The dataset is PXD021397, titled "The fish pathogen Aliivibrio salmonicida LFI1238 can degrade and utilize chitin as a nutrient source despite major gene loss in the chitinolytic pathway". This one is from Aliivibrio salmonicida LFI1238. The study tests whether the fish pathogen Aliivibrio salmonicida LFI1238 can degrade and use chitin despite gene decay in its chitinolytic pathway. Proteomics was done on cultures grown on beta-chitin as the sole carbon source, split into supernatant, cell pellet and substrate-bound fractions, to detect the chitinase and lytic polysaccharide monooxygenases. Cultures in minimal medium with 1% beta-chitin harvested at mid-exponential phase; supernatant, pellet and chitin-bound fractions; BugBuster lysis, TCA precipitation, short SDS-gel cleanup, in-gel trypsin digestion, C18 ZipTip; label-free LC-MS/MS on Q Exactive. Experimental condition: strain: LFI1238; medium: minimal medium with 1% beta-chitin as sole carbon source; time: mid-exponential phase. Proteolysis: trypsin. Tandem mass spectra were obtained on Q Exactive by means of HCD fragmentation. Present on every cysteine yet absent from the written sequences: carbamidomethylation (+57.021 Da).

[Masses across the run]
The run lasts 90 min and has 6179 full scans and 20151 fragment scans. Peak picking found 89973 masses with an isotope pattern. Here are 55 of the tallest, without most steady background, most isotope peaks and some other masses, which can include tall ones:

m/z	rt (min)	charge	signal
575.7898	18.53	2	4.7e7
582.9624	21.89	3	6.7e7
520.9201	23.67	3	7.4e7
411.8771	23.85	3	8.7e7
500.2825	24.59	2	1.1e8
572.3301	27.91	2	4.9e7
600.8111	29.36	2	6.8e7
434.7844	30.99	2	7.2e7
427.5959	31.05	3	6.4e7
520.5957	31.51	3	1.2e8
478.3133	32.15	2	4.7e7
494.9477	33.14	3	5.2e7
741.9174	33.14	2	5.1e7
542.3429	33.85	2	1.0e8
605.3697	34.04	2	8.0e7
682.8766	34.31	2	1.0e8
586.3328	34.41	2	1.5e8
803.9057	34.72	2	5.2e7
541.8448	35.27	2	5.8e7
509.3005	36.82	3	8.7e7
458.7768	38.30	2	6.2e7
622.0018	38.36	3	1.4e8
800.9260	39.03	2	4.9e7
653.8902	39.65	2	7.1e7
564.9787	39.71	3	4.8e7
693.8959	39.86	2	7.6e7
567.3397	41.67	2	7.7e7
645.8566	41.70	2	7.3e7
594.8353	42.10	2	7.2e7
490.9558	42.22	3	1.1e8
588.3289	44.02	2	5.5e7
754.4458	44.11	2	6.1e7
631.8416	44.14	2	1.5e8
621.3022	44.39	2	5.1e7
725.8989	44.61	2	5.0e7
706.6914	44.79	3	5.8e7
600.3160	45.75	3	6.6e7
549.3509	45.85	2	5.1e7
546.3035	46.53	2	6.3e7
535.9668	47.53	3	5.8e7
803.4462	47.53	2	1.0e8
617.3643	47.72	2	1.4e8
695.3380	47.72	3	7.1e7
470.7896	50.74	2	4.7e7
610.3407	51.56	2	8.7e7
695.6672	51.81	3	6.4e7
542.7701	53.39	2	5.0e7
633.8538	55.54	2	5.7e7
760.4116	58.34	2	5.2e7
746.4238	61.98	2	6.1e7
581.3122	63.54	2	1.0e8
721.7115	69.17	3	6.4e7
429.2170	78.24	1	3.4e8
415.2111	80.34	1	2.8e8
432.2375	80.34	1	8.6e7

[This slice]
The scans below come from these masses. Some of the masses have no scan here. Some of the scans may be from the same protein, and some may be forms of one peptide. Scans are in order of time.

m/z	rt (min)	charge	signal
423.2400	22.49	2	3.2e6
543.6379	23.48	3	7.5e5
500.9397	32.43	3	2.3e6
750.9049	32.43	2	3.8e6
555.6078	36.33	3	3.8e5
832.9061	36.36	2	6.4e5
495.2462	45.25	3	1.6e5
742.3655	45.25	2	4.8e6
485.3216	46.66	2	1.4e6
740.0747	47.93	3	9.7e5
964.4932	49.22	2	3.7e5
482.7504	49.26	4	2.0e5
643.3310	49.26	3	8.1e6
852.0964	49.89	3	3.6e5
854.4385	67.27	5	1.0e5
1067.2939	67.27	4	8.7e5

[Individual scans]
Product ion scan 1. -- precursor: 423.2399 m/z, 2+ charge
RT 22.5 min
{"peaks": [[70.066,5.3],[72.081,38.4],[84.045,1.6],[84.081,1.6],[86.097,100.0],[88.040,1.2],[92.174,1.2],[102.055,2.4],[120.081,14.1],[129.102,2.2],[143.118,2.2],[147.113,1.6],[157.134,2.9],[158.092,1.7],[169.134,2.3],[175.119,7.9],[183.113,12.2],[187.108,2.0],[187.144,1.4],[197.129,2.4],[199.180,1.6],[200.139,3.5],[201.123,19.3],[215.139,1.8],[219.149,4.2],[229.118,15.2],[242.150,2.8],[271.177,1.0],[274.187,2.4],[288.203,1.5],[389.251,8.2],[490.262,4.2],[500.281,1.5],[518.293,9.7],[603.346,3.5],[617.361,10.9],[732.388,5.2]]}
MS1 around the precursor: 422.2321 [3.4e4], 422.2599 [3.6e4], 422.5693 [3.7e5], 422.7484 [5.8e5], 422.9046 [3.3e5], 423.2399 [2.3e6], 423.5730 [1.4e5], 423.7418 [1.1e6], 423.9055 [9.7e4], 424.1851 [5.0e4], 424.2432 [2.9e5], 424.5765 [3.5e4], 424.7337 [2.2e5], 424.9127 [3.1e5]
Ions assigned:
- immonium V, 72.081
- immonium E-H2O, 84.045
- immonium L/I, 86.097
- immonium D, 88.040
- immonium E, 102.055
- y1-NH3, 158.092
- y1, 175.119
- internal-TL-CO, 187.144
- internal-TL-H2O, 197.129
- a2, 201.123
- internal-TL, 215.139
- b2, 229.118
- y2-NH3, 271.177
- y2, 288.203
- y3, 389.251
- y4-H2O, 500.281
- y4, 518.293
- y5, 617.361
- y6, 732.388
Best hit: LDVETLR
Posterior probability: 99%

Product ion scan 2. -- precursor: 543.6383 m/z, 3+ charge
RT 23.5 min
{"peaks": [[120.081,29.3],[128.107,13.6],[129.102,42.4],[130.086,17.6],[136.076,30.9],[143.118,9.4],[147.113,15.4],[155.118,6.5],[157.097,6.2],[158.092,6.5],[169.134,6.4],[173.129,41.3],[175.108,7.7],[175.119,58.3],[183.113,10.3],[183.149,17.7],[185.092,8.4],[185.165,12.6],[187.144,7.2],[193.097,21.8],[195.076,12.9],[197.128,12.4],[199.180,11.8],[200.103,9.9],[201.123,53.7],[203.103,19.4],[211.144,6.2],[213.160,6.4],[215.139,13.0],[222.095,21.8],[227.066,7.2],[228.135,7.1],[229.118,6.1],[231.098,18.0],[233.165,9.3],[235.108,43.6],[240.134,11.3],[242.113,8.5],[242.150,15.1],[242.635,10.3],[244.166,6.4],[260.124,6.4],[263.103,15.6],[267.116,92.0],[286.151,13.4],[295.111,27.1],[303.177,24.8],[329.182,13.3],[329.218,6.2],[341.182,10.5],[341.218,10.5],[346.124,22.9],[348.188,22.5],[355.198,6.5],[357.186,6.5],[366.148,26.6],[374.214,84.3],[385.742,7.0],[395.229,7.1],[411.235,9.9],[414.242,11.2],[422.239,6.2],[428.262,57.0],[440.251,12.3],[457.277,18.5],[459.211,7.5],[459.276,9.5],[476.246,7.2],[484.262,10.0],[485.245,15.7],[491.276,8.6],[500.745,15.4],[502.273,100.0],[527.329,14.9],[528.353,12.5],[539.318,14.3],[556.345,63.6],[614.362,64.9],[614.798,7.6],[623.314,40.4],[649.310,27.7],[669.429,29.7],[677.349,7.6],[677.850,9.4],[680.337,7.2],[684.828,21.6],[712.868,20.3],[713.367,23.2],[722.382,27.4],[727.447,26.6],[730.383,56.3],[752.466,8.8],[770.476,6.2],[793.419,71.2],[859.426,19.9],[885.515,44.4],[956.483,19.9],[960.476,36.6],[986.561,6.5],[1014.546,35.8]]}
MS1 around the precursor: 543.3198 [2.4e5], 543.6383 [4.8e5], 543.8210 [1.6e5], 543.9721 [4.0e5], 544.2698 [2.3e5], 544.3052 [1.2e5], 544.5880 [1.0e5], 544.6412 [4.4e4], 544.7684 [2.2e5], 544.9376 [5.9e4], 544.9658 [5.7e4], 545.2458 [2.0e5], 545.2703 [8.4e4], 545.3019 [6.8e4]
Ions assigned:
- y1-NH3, 158.092
- y1, 175.119
- y2-NH3, 286.151
- y2, 303.177
- internal-SLQ, 329.182
- b3, 329.218
- internal-LQV, 341.218
- internal-TED, 346.124
- y3-NH3, 357.186
- y3, 374.214
- b7++, 385.742
- b4-NH3, 440.251
- b4, 457.277
- internal-ITED, 459.211
- y4-H2O, 484.262
- y4-NH3, 485.245
- y4, 502.273
- a5, 528.353
- b5-NH3, 539.318
- b5, 556.345
- b6, 669.429
- y6, 730.383
- b7-H2O, 752.466
- b7, 770.476
- y7, 859.426
- y8, 960.476
- b9, 1014.546
Best hit: KSLQVITEDLQAQR
Posterior probability: 99%
Likely also present: VTGTLSVPVGR, charge 2, m/z 543.32; its peaks: b2 201.123, y4 428.262, y5 527.329, y6 614.362, y7 727.447, y9 885.515, y10 986.561

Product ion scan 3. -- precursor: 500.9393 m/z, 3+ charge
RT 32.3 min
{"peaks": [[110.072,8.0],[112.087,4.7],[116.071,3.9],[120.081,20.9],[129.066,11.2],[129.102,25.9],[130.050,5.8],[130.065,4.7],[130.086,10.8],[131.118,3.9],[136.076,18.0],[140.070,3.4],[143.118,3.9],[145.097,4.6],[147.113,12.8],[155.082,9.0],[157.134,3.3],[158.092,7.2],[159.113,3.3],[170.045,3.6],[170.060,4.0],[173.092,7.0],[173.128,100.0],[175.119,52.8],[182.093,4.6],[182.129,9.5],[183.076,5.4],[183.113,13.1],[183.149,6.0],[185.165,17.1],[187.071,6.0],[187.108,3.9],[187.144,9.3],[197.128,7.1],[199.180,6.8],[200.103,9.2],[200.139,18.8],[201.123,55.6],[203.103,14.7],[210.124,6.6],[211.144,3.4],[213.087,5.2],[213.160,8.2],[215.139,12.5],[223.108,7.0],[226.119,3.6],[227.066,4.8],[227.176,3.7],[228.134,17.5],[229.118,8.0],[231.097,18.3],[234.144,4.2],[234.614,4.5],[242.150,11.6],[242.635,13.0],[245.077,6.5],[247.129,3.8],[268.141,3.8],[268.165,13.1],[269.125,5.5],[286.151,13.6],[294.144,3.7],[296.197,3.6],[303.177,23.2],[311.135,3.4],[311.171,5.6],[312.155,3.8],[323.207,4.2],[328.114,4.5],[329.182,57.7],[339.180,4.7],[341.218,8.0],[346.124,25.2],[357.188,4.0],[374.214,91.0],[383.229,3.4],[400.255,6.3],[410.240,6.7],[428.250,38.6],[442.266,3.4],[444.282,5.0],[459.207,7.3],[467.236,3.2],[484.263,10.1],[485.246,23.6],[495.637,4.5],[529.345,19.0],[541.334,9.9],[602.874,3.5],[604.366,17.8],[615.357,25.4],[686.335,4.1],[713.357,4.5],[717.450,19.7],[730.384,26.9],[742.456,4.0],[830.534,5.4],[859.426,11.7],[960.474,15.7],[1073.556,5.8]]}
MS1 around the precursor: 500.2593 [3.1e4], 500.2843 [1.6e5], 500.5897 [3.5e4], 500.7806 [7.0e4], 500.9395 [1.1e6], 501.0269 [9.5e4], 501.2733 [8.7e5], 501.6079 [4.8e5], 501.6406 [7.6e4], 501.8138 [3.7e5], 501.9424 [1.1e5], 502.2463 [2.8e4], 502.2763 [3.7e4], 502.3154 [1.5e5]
Compared with scan 2, the neutral mass is about 128.10 Da lighter. The peaks in common include that scan's y1, y2, y3, y6, y7 and y8. Shifted by that mass: that scan's b3 to 201.123 (b2 here), b4 to 329.182 (b3 here), b5 to 428.250 (b4 here), b6 to 541.334 (b5 here).
Ions assigned:
- immonium R-NH3, 112.087
- y1-NH3, 158.092
- a2, 173.128
- y1, 175.119
- b2-H2O, 183.113
- internal-VI-CO, 185.165
- internal-IT-CO, 187.144
- internal-IT-H2O, 197.128
- internal-QA, 200.103
- internal-QV-CO, 200.139
- b2, 201.123
- internal-TE-CO, 203.103
- internal-TE-H2O, 213.087
- internal-VI, 213.160
- internal-IT, 215.139
- internal-ED-H2O, 227.066
- internal-QV, 228.134
- internal-DL, 229.118
- internal-TE, 231.097
- internal-LQ, 242.150
- internal-ED, 245.077
- y2-NH3, 286.151
- y2, 303.177
- b3-H2O, 311.171
- b3-NH3, 312.155
- internal-TED-H2O, 328.114
- b3, 329.182
- internal-LQV, 341.218
- internal-TED, 346.124
- y3-NH3, 357.188
- y3, 374.214
- a4, 400.255
- b4-H2O, 410.240
- b4, 428.250
- internal-QVIT, 442.266
- internal-ITED, 459.207
- y4-H2O, 484.263
- y4-NH3, 485.246
- b5, 541.334
- y5, 615.357
- y6-NH3, 713.357
- y6, 730.384
- y7, 859.426
- y8, 960.474
- y9, 1073.556
Best hit: SLQVITEDLQAQR
Posterior probability: 99%

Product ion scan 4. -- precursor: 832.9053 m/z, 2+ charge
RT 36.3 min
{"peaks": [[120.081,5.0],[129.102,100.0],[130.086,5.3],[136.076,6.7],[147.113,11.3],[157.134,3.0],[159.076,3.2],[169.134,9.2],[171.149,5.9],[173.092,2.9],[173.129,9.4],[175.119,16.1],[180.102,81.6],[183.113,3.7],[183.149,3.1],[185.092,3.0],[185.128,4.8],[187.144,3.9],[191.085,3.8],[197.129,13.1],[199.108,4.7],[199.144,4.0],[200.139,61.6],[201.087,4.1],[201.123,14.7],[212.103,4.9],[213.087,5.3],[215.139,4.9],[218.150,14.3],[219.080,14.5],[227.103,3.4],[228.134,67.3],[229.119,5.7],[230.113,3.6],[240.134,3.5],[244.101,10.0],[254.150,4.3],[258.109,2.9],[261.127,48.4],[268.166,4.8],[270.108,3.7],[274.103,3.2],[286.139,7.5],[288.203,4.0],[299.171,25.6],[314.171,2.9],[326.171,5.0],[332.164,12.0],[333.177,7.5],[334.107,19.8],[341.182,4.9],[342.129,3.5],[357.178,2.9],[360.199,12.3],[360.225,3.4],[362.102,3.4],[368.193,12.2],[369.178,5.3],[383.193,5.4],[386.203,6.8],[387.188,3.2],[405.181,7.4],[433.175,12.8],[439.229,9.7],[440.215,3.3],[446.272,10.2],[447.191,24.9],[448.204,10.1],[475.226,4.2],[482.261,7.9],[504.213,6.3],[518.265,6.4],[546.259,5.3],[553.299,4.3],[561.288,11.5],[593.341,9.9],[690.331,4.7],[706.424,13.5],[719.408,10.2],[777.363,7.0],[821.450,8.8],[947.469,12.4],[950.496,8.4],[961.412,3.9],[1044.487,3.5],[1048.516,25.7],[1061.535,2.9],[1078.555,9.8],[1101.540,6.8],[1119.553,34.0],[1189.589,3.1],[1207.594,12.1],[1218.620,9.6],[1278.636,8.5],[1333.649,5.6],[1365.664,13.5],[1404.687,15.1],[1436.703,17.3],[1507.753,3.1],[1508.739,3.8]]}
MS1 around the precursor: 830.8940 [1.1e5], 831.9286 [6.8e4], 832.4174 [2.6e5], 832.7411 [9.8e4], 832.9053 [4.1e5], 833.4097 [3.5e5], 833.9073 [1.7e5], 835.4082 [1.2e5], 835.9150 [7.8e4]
Ions assigned:
- y1-H2O, 129.102
- y1-NH3, 130.086
- y1, 147.113
- b2-CH4SO, 197.129
- y2-H2O, 200.139
- y2-NH3, 201.123
- y2, 218.150
- b2, 261.127
- b3-CH4SO, 268.166
- internal-GSE, 274.103
- internal-ADV, 286.139
- b3, 332.164
- y3, 333.177
- internal-M(+15.99)AD, 334.107
- internal-ADVA, 357.178
- b4-CH4SO, 383.193
- internal-DVAT, 387.188
- internal-M(+15.99)ADV, 433.175
- b4, 447.191
- y4, 448.204
- b5-CH4SO, 482.261
- a5, 518.265
- b5, 546.259
- b6-CH4SO, 553.299
- y5, 561.288
- y6, 690.331
- y7, 777.363
- y9, 947.469
- y10, 1048.516
- y11-H2O, 1101.540
- y11, 1119.553
- y12, 1218.620
- y13, 1333.649
- y14, 1404.687
Best hit: IM(+15.99)ADVATLGSELDDAK
Posterior probability: 99%

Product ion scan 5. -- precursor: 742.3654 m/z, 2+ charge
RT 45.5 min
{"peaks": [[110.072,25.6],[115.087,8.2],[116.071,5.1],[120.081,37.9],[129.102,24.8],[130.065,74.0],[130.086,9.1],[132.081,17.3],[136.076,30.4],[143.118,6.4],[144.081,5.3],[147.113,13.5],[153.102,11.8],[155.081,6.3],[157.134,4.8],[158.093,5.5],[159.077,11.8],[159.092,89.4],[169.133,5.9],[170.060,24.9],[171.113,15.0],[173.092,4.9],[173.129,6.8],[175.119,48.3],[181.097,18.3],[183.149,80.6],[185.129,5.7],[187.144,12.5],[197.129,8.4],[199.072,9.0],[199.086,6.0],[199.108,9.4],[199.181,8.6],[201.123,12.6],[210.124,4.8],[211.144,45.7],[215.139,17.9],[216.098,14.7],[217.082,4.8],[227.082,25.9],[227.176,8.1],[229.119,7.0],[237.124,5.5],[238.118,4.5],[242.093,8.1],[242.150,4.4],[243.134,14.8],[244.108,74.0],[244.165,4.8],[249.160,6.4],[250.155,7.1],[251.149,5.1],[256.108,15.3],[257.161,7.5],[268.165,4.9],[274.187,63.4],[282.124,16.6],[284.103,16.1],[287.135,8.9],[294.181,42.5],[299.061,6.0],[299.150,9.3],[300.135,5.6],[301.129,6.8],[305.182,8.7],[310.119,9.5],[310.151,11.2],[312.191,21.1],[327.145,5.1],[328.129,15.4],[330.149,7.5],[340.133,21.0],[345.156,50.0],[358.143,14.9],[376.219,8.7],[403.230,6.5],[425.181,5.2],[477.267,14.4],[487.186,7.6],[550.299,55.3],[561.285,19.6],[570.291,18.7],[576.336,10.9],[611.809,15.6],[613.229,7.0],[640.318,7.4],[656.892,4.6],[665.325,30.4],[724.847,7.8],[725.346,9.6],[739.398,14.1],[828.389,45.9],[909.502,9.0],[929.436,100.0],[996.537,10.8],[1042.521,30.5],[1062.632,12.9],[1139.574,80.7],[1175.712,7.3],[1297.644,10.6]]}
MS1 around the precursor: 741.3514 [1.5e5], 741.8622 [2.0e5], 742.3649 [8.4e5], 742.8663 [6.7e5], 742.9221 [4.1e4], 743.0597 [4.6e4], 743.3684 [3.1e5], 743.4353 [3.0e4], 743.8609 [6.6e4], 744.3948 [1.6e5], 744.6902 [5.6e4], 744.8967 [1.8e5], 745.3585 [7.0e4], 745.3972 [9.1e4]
Ions assigned:
- immonium F, 120.081
- immonium Y, 136.076
- y1-NH3, 158.093
- internal-GT, 159.077
- immonium W, 159.092
- internal-TP-CO, 171.113
- y1, 175.119
- internal-TP-H2O, 181.097
- internal-PL-CO, 183.149
- internal-LT-CO, 187.144
- internal-LT-H2O, 197.129
- internal-TP, 199.108
- internal-EV-CO, 201.123
- internal-PL, 211.144
- internal-LT, 215.139
- internal-EV, 229.119
- b2, 244.108
- y2-NH3, 257.161
- y2, 274.187
- internal-TPL-H2O, 294.181
- internal-TPL, 312.191
- b3-H2O, 327.145
- b3, 345.156
- y3, 403.230
- y4, 550.299
- y9-H2O++, 561.285
- y9++, 570.291
- y10-H2O++, 611.809
- y11-H2O++, 640.318
- y5, 665.325
- y6, 828.389
- y7, 929.436
- y8, 1042.521
- y9, 1139.574
- y11, 1297.644
Best hit: WGTPLTYDFEVR
Posterior probability: 99%

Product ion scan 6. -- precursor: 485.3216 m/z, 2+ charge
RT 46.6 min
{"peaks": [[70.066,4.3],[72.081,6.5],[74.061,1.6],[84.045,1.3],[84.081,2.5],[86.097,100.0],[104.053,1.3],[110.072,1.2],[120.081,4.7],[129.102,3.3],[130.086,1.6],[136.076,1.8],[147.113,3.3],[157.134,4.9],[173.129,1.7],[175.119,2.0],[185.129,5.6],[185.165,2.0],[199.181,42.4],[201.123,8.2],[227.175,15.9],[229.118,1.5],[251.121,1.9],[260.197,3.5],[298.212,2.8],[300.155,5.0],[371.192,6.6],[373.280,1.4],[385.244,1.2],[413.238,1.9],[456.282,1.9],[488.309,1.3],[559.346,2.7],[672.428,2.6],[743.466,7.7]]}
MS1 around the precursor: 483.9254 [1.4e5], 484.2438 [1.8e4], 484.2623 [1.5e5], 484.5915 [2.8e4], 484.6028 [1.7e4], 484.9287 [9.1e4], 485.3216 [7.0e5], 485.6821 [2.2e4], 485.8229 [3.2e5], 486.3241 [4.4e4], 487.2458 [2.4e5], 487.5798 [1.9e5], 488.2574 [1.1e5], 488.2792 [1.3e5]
Ions assigned:
- immonium K-NH3, 84.081
- immonium L/I, 86.097
- y1-H2O, 129.102
- y1-NH3, 130.086
- y1, 147.113
- internal-LA-CO, 157.134
- internal-LA, 185.129
- a2, 199.181
- internal-DI-CO, 201.123
- b2, 227.175
- internal-DI, 229.118
- y2, 260.197
- b3, 298.212
- internal-LAD, 300.155
- internal-ALAD, 371.192
- y3, 373.280
- internal-LADI, 413.238
- y4, 488.309
- y5, 559.346
- y6, 672.428
- y7, 743.466
Best hit: LLALADIIK
Posterior probability: 99%

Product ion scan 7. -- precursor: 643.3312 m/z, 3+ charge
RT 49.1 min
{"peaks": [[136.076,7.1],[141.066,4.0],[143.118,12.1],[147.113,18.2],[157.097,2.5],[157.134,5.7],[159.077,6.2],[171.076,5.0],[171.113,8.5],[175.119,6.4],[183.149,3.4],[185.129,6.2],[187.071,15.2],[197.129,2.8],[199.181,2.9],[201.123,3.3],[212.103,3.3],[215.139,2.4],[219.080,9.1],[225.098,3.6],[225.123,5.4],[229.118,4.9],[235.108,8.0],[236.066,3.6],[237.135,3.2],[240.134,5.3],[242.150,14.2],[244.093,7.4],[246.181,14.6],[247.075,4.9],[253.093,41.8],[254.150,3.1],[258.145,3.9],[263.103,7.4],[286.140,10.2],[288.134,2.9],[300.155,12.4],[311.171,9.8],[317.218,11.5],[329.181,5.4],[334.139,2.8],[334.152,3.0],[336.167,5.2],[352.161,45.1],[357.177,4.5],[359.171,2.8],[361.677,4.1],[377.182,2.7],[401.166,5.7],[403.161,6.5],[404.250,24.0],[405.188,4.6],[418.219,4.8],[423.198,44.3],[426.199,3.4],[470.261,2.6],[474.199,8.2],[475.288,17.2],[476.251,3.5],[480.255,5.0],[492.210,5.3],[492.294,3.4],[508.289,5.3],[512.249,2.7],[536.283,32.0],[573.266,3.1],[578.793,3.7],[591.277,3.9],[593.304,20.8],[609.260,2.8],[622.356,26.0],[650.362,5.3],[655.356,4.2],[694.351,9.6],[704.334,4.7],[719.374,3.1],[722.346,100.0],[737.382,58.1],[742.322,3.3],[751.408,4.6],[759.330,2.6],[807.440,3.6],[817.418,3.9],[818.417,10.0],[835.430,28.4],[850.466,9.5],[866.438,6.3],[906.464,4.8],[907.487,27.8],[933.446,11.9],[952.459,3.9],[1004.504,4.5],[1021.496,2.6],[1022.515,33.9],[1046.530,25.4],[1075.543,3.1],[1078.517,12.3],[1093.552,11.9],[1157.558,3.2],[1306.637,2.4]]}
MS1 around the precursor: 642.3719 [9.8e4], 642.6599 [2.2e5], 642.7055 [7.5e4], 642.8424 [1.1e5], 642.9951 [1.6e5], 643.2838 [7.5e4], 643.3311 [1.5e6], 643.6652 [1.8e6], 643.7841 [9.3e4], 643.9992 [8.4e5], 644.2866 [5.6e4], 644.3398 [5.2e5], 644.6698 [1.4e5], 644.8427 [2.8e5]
Ions assigned:
- internal-AS-H2O, 141.066
- internal-VA-CO, 143.118
- y1, 147.113
- internal-AL-CO, 157.134
- internal-AS, 159.077
- internal-VA, 171.113
- internal-AL, 185.129
- internal-GE, 187.071
- internal-LD-CO, 201.123
- b4++, 212.103
- a2, 225.098
- internal-LD, 229.118
- internal-DF-CO, 235.108
- internal-HV, 237.135
- internal-SAV-H2O, 240.134
- internal-ALG, 242.150
- internal-ADG, 244.093
- y2, 246.181
- b2, 253.093
- internal-SAV, 258.145
- internal-DF, 263.103
- internal-DGL, 286.140
- internal-LGE, 300.155
- y3, 317.218
- internal-ASAV, 329.181
- internal-DFA, 334.139
- b3-H2O, 334.152
- b3, 352.161
- internal-LADG, 357.177
- b7++, 361.677
- internal-FASA, 377.182
- internal-DGLD, 401.166
- y4, 404.250
- b4-H2O, 405.188
- b8++, 418.219
- b4, 423.198
- y5, 475.288
- a5, 508.289
- b5, 536.283
- b6, 593.304
- y6, 622.356
- a7, 694.351
- b7-H2O, 704.334
- y7-H2O, 719.374
- b7, 722.346
- y7, 737.382
- a8, 807.440
- b8-H2O, 817.418
- b8, 835.430
- y8, 850.466
- b9, 906.464
- y9, 907.487
- y10-H2O, 1004.504
- b10, 1021.496
- y10, 1022.515
- y11-H2O, 1075.543
- b11, 1078.517
- y11, 1093.552
- b13, 1306.637
Best hit: DHVALGELADGLDFASAVK
Posterior probability: 99%
Likely also present: GVM(+15.99)TELGSVAVDTGIFTGR, charge 3, m/z 642.66; its peaks: b2 157.097, y1 175.119, y4 480.255, y6 650.362, y7 751.408, y8 866.438

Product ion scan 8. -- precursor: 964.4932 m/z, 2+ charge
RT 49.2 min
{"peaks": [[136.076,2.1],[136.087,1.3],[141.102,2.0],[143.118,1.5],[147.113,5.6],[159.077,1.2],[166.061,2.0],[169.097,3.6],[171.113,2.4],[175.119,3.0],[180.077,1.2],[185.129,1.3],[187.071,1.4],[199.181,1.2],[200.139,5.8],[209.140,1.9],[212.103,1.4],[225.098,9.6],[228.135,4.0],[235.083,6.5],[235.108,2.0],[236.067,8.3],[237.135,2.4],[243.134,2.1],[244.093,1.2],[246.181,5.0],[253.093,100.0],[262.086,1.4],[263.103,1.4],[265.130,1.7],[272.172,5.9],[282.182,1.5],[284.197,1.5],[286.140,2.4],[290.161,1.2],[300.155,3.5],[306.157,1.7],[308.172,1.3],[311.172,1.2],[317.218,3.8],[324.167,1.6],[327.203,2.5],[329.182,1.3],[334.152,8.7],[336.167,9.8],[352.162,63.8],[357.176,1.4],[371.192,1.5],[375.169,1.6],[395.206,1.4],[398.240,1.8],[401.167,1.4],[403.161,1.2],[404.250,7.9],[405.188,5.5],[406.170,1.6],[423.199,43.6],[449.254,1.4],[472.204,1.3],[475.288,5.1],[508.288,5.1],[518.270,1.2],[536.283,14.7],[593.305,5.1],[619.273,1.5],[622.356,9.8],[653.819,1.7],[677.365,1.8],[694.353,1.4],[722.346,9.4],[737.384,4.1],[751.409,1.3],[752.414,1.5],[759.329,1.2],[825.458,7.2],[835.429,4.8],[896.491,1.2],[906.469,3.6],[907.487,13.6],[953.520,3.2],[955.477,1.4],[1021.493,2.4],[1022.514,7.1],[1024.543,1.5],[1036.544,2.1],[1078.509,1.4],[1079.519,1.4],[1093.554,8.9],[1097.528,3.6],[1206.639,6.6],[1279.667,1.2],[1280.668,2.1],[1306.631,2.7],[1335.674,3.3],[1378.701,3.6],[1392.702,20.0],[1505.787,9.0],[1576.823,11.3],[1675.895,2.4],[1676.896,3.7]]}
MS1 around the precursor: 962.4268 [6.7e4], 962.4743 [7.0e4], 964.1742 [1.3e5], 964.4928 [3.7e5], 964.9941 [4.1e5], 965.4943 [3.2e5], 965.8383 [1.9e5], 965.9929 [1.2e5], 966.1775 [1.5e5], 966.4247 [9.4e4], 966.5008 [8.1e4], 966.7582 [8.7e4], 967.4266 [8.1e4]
Same neutral mass as scan 7, in a different charge state and at about the same time. The peaks in common include scan 7's y3, y4, y5, y6, y7, y9, y10 and y11.
Ions assigned:
- internal-VA-CO, 143.118
- y1, 147.113
- internal-AS, 159.077
- internal-VA, 171.113
- internal-AL, 185.129
- internal-GE, 187.071
- internal-HV-CO, 209.140
- a2, 225.098
- b2-H2O, 235.083
- internal-DF-CO, 235.108
- internal-HV, 237.135
- internal-EL, 243.134
- internal-ADG, 244.093
- y2, 246.181
- b2, 253.093
- internal-DF, 263.103
- internal-VAL, 284.197
- internal-DGL, 286.140
- internal-LGE, 300.155
- internal-HVA, 308.172
- y3, 317.218
- a3, 324.167
- internal-ASAV, 329.182
- b3-H2O, 334.152
- b3, 352.162
- internal-LADG, 357.176
- internal-ALGE, 371.192
- a4, 395.206
- internal-DGLD, 401.167
- y4, 404.250
- b4-H2O, 405.188
- b4, 423.199
- y5, 475.288
- a5, 508.288
- b5-H2O, 518.270
- b5, 536.283
- b6, 593.305
- y6, 622.356
- b13++, 653.819
- a7, 694.353
- b7, 722.346
- y7, 737.384
- b8, 835.429
- b9, 906.469
- y9, 907.487
- b10, 1021.493
- y10, 1022.514
- b11, 1078.509
- b11 isotope, 1079.519
- y11, 1093.554
- y12, 1206.639
- b13, 1306.631
- y13, 1335.674
- y14, 1392.702
- y15, 1505.787
- y16, 1576.823
- y17, 1675.895
- y17 isotope, 1676.896
Best hit: DHVALGELADGLDFASAVK
Posterior probability: 99%
Likely also present: NIVAVASLNDKGTDIPAIYQEYIEPR, charge 3, m/z 963.84; its peaks: y1 175.119, b2 228.135, y2 272.172, b3 327.203, b4 398.240, y5 677.365, y8 1097.528, y11 1378.701

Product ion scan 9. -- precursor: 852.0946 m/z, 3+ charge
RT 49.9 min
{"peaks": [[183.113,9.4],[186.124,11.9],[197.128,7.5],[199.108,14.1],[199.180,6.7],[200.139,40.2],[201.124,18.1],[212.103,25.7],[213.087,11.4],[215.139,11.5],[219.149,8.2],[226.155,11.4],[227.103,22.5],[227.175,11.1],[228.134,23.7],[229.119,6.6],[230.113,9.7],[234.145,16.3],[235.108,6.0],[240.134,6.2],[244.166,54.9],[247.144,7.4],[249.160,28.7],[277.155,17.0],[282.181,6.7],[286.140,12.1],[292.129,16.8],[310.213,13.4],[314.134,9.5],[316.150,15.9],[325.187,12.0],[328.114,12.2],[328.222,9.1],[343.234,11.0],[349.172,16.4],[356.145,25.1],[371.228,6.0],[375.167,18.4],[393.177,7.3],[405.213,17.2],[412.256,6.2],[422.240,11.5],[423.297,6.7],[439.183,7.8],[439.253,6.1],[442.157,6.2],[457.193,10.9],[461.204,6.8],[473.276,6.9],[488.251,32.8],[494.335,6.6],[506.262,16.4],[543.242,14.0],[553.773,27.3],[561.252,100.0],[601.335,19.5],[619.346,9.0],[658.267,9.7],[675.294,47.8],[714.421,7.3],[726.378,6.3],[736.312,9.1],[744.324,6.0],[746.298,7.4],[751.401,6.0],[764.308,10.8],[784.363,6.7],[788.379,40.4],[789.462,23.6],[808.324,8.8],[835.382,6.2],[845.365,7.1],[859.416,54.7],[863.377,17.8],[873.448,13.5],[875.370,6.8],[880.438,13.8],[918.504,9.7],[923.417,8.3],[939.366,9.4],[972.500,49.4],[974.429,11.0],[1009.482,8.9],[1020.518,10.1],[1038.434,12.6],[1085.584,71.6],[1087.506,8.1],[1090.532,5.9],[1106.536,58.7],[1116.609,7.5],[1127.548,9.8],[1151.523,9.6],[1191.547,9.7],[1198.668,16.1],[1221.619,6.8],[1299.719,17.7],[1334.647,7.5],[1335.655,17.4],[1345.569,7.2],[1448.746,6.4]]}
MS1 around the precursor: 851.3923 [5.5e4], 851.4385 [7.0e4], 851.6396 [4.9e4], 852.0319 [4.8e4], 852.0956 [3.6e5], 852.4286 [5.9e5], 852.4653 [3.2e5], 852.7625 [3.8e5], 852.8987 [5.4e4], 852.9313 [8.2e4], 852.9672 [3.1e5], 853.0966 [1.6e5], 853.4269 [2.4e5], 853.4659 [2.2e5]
Ions assigned:
- a2, 200.139
- y2-H2O, 226.155
- b2, 228.134
- y2, 244.166
- b5-NH3++, 247.144
- internal-PTD, 314.134
- internal-SLD, 316.150
- y3, 343.234
- internal-PEE, 356.145
- internal-LDLP, 439.253
- internal-PEET, 457.193
- internal-PTDF, 461.204
- y10++, 553.773
- b7, 726.378
- y7, 751.401
- b8, 873.448
- y8, 880.438
- y9, 1009.482
- b9, 1020.518
- y10, 1106.536
- y12, 1334.647
- b12, 1335.655
- b13, 1448.746
Best hit: NLGKPTDFFSLDLPEETSGYVPK
Posterior probability: 99%

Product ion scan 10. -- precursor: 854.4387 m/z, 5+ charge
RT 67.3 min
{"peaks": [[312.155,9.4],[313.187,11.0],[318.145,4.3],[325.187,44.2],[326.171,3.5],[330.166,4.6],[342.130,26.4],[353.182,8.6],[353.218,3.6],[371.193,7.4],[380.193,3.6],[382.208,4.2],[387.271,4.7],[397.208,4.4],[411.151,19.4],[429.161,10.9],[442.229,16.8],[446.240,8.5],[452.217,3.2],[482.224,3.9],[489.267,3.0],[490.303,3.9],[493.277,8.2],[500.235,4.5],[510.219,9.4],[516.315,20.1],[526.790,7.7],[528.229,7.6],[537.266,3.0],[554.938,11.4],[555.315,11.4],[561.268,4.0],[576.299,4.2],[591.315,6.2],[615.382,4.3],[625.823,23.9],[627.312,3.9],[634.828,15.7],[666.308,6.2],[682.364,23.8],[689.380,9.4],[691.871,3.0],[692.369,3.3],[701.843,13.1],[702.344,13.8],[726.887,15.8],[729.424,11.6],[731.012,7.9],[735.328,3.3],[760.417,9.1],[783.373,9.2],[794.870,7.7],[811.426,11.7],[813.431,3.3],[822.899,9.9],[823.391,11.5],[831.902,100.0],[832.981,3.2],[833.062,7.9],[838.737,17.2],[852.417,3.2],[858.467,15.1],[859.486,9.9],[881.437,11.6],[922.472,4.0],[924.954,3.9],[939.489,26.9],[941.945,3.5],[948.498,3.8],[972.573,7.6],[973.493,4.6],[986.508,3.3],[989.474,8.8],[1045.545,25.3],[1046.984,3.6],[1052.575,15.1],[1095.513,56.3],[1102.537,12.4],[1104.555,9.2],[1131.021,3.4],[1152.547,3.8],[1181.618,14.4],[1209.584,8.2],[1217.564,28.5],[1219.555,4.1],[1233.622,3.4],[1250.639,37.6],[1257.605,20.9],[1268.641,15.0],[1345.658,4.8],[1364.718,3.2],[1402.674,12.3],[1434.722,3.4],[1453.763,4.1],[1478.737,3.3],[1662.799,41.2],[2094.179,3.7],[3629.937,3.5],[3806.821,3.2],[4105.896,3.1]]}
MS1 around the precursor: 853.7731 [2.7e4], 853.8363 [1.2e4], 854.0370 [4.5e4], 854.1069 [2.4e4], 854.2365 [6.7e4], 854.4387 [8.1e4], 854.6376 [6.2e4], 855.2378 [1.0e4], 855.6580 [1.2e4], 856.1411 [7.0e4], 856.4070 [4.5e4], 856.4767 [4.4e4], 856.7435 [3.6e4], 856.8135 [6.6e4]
Ions assigned:
- internal-IES-H2O, 312.155
- b4, 313.187
- internal-PYG, 318.145
- internal-PNL, 325.187
- internal-LPD, 326.171
- internal-IES, 330.166
- internal-PDE, 342.130
- internal-ELQ-H2O, 353.182
- internal-ELQ, 371.193
- y3, 387.271
- internal-PDES, 429.161
- b5, 442.229
- internal-PYGK, 446.240
- y4, 516.315
- internal-PDESV, 528.229
- internal-PNLPD, 537.266
- y14+++, 554.938
- b6, 555.315
- internal-PYGKD, 561.268
- y5, 615.382
- internal-PNLPDE, 666.308
- y12++, 701.843
- y12++ isotope, 702.344
- y6, 729.424
- y13++, 783.373
- b8, 811.426
- y14-H2O++, 822.899
- y14-NH3++, 823.391
- y14++, 831.902
- y22+++, 838.737
- y7, 858.467
- y15++, 881.437
- y16++, 924.954
- b9, 939.489
- y8, 973.493
- y17++, 989.474
- y18++, 1046.984
- b10, 1052.575
- y19++, 1095.513
- y9, 1102.537
- b11, 1181.618
- y10, 1217.564
- b12-H2O, 1250.639
- y22++, 1257.605
- b12, 1268.641
- y11, 1345.658
- y12, 1402.674
- y14, 1662.799
Best hit: AGLAELQQQIESIALSVPNLPDESVPYGKDEDENVEVLR via the M+3 peak
Posterior probability: 99%

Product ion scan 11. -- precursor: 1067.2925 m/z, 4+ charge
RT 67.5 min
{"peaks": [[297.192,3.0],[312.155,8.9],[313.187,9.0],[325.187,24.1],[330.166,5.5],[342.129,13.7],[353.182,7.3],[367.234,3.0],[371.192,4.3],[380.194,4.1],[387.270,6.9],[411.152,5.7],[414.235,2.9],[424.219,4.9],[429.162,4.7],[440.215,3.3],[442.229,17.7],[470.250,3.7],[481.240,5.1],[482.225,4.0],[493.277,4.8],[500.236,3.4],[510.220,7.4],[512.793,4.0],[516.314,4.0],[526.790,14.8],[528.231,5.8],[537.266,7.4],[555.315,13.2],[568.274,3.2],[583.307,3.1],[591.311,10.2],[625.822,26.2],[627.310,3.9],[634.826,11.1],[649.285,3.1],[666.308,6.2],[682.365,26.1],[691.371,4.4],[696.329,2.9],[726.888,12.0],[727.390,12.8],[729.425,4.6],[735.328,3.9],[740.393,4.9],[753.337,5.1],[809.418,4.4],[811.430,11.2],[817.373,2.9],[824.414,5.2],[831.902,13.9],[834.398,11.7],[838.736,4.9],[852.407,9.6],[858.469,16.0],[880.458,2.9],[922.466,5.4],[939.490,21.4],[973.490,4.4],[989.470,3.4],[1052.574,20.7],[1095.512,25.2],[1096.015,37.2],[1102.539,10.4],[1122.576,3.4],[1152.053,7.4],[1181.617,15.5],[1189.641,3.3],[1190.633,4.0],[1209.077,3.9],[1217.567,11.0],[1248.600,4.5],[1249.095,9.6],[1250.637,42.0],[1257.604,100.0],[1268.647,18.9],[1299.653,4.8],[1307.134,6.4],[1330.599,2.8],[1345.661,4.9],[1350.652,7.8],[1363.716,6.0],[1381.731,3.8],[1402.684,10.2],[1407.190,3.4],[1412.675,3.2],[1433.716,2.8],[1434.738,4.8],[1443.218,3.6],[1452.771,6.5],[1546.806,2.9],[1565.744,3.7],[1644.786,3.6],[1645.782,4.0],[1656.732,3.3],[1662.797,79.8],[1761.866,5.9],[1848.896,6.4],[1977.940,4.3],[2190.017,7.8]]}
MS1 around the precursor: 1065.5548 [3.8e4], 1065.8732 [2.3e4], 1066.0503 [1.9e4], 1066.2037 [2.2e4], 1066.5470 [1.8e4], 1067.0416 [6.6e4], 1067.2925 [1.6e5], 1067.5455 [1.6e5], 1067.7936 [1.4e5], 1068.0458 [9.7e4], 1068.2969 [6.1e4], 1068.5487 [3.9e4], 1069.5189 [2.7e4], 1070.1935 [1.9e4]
Ions assigned:
- internal-IES-H2O, 312.155
- b4, 313.187
- internal-PNL, 325.187
- internal-IES, 330.166
- internal-PDE, 342.129
- internal-ELQ-H2O, 353.182
- internal-ELQ, 371.192
- y3, 387.270
- a5, 414.235
- b5-H2O, 424.219
- internal-PDES, 429.162
- internal-NLPD, 440.215
- b5, 442.229
- y4, 516.314
- internal-PDESV, 528.231
- internal-PNLPD, 537.266
- b6, 555.315
- internal-PNLPDE, 666.308
- y6, 729.425
- b8, 811.430
- y14++, 831.902
- y22+++, 838.736
- y7, 858.469
- b9-NH3, 922.466
- b9, 939.490
- y8, 973.490
- y17++, 989.470
- b10, 1052.574
- y19++, 1095.512
- y19++ isotope, 1096.015
- y9, 1102.539
- y20++, 1152.053
- b11, 1181.617
- y21++, 1209.077
- y10, 1217.567
- y22-H2O++, 1248.600
- y22-NH3++, 1249.095
- b12-H2O, 1250.637
- y22++, 1257.604
- b12, 1268.647
- y23++, 1307.134
- y11, 1345.661
- y24++, 1350.652
- b13-H2O, 1363.716
- b13, 1381.731
- y12, 1402.684
- y25++, 1407.190
- y26-H2O++, 1433.716
- b14, 1452.771
- y13, 1565.744
- y14-H2O, 1644.786
- y14-NH3, 1645.782
- y14, 1662.797
- y15, 1761.866
- y16, 1848.896
- y17, 1977.940
- y19, 2190.017
Best hit: AGLAELQQQIESIALSVPNLPDESVPYGKDEDENVEVLR via the M+1 peak
Posterior probability: 99%

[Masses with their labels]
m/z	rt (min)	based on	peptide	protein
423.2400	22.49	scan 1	LDVETLR	serS
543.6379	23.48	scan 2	KSLQVITEDLQAQR	serS
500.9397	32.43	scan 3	SLQVITEDLQAQR	serS
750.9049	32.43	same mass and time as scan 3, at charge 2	SLQVITEDLQAQR	serS
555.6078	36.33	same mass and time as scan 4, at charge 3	IM(+15.99)ADVATLGSELDDAK	serS
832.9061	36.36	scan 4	IM(+15.99)ADVATLGSELDDAK	serS
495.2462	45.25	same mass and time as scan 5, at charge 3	WGTPLTYDFEVR	serS
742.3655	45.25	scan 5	WGTPLTYDFEVR	serS
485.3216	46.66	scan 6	LLALADIIK	mltD
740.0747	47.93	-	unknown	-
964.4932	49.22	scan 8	DHVALGELADGLDFASAVK	serS
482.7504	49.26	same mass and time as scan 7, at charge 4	DHVALGELADGLDFASAVK	serS
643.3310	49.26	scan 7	DHVALGELADGLDFASAVK	serS
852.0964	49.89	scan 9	NLGKPTDFFSLDLPEETSGYVPK	mltD
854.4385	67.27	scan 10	AGLAELQQQIESIALSVPNLPDESVPYGKDEDENVEVLR via the M+3 peak	serS
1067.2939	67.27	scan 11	AGLAELQQQIESIALSVPNLPDESVPYGKDEDENVEVLR via the M+1 peak	serS

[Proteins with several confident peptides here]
- Scans 1, 2, 3, 4, 5, 7, 8, 10 and 11: 7 peptides of Serine--tRNA ligase (serS, B6ENN5). These scans cover residues 25-31, 38-51 and 73-158 of its 435 residues.
- Scans 6 and 9: 2 peptides of Membrane-bound lytic murein transglycosylase D (mltD, B6EJV5). These scans cover residues 214-245 of its 517 residues.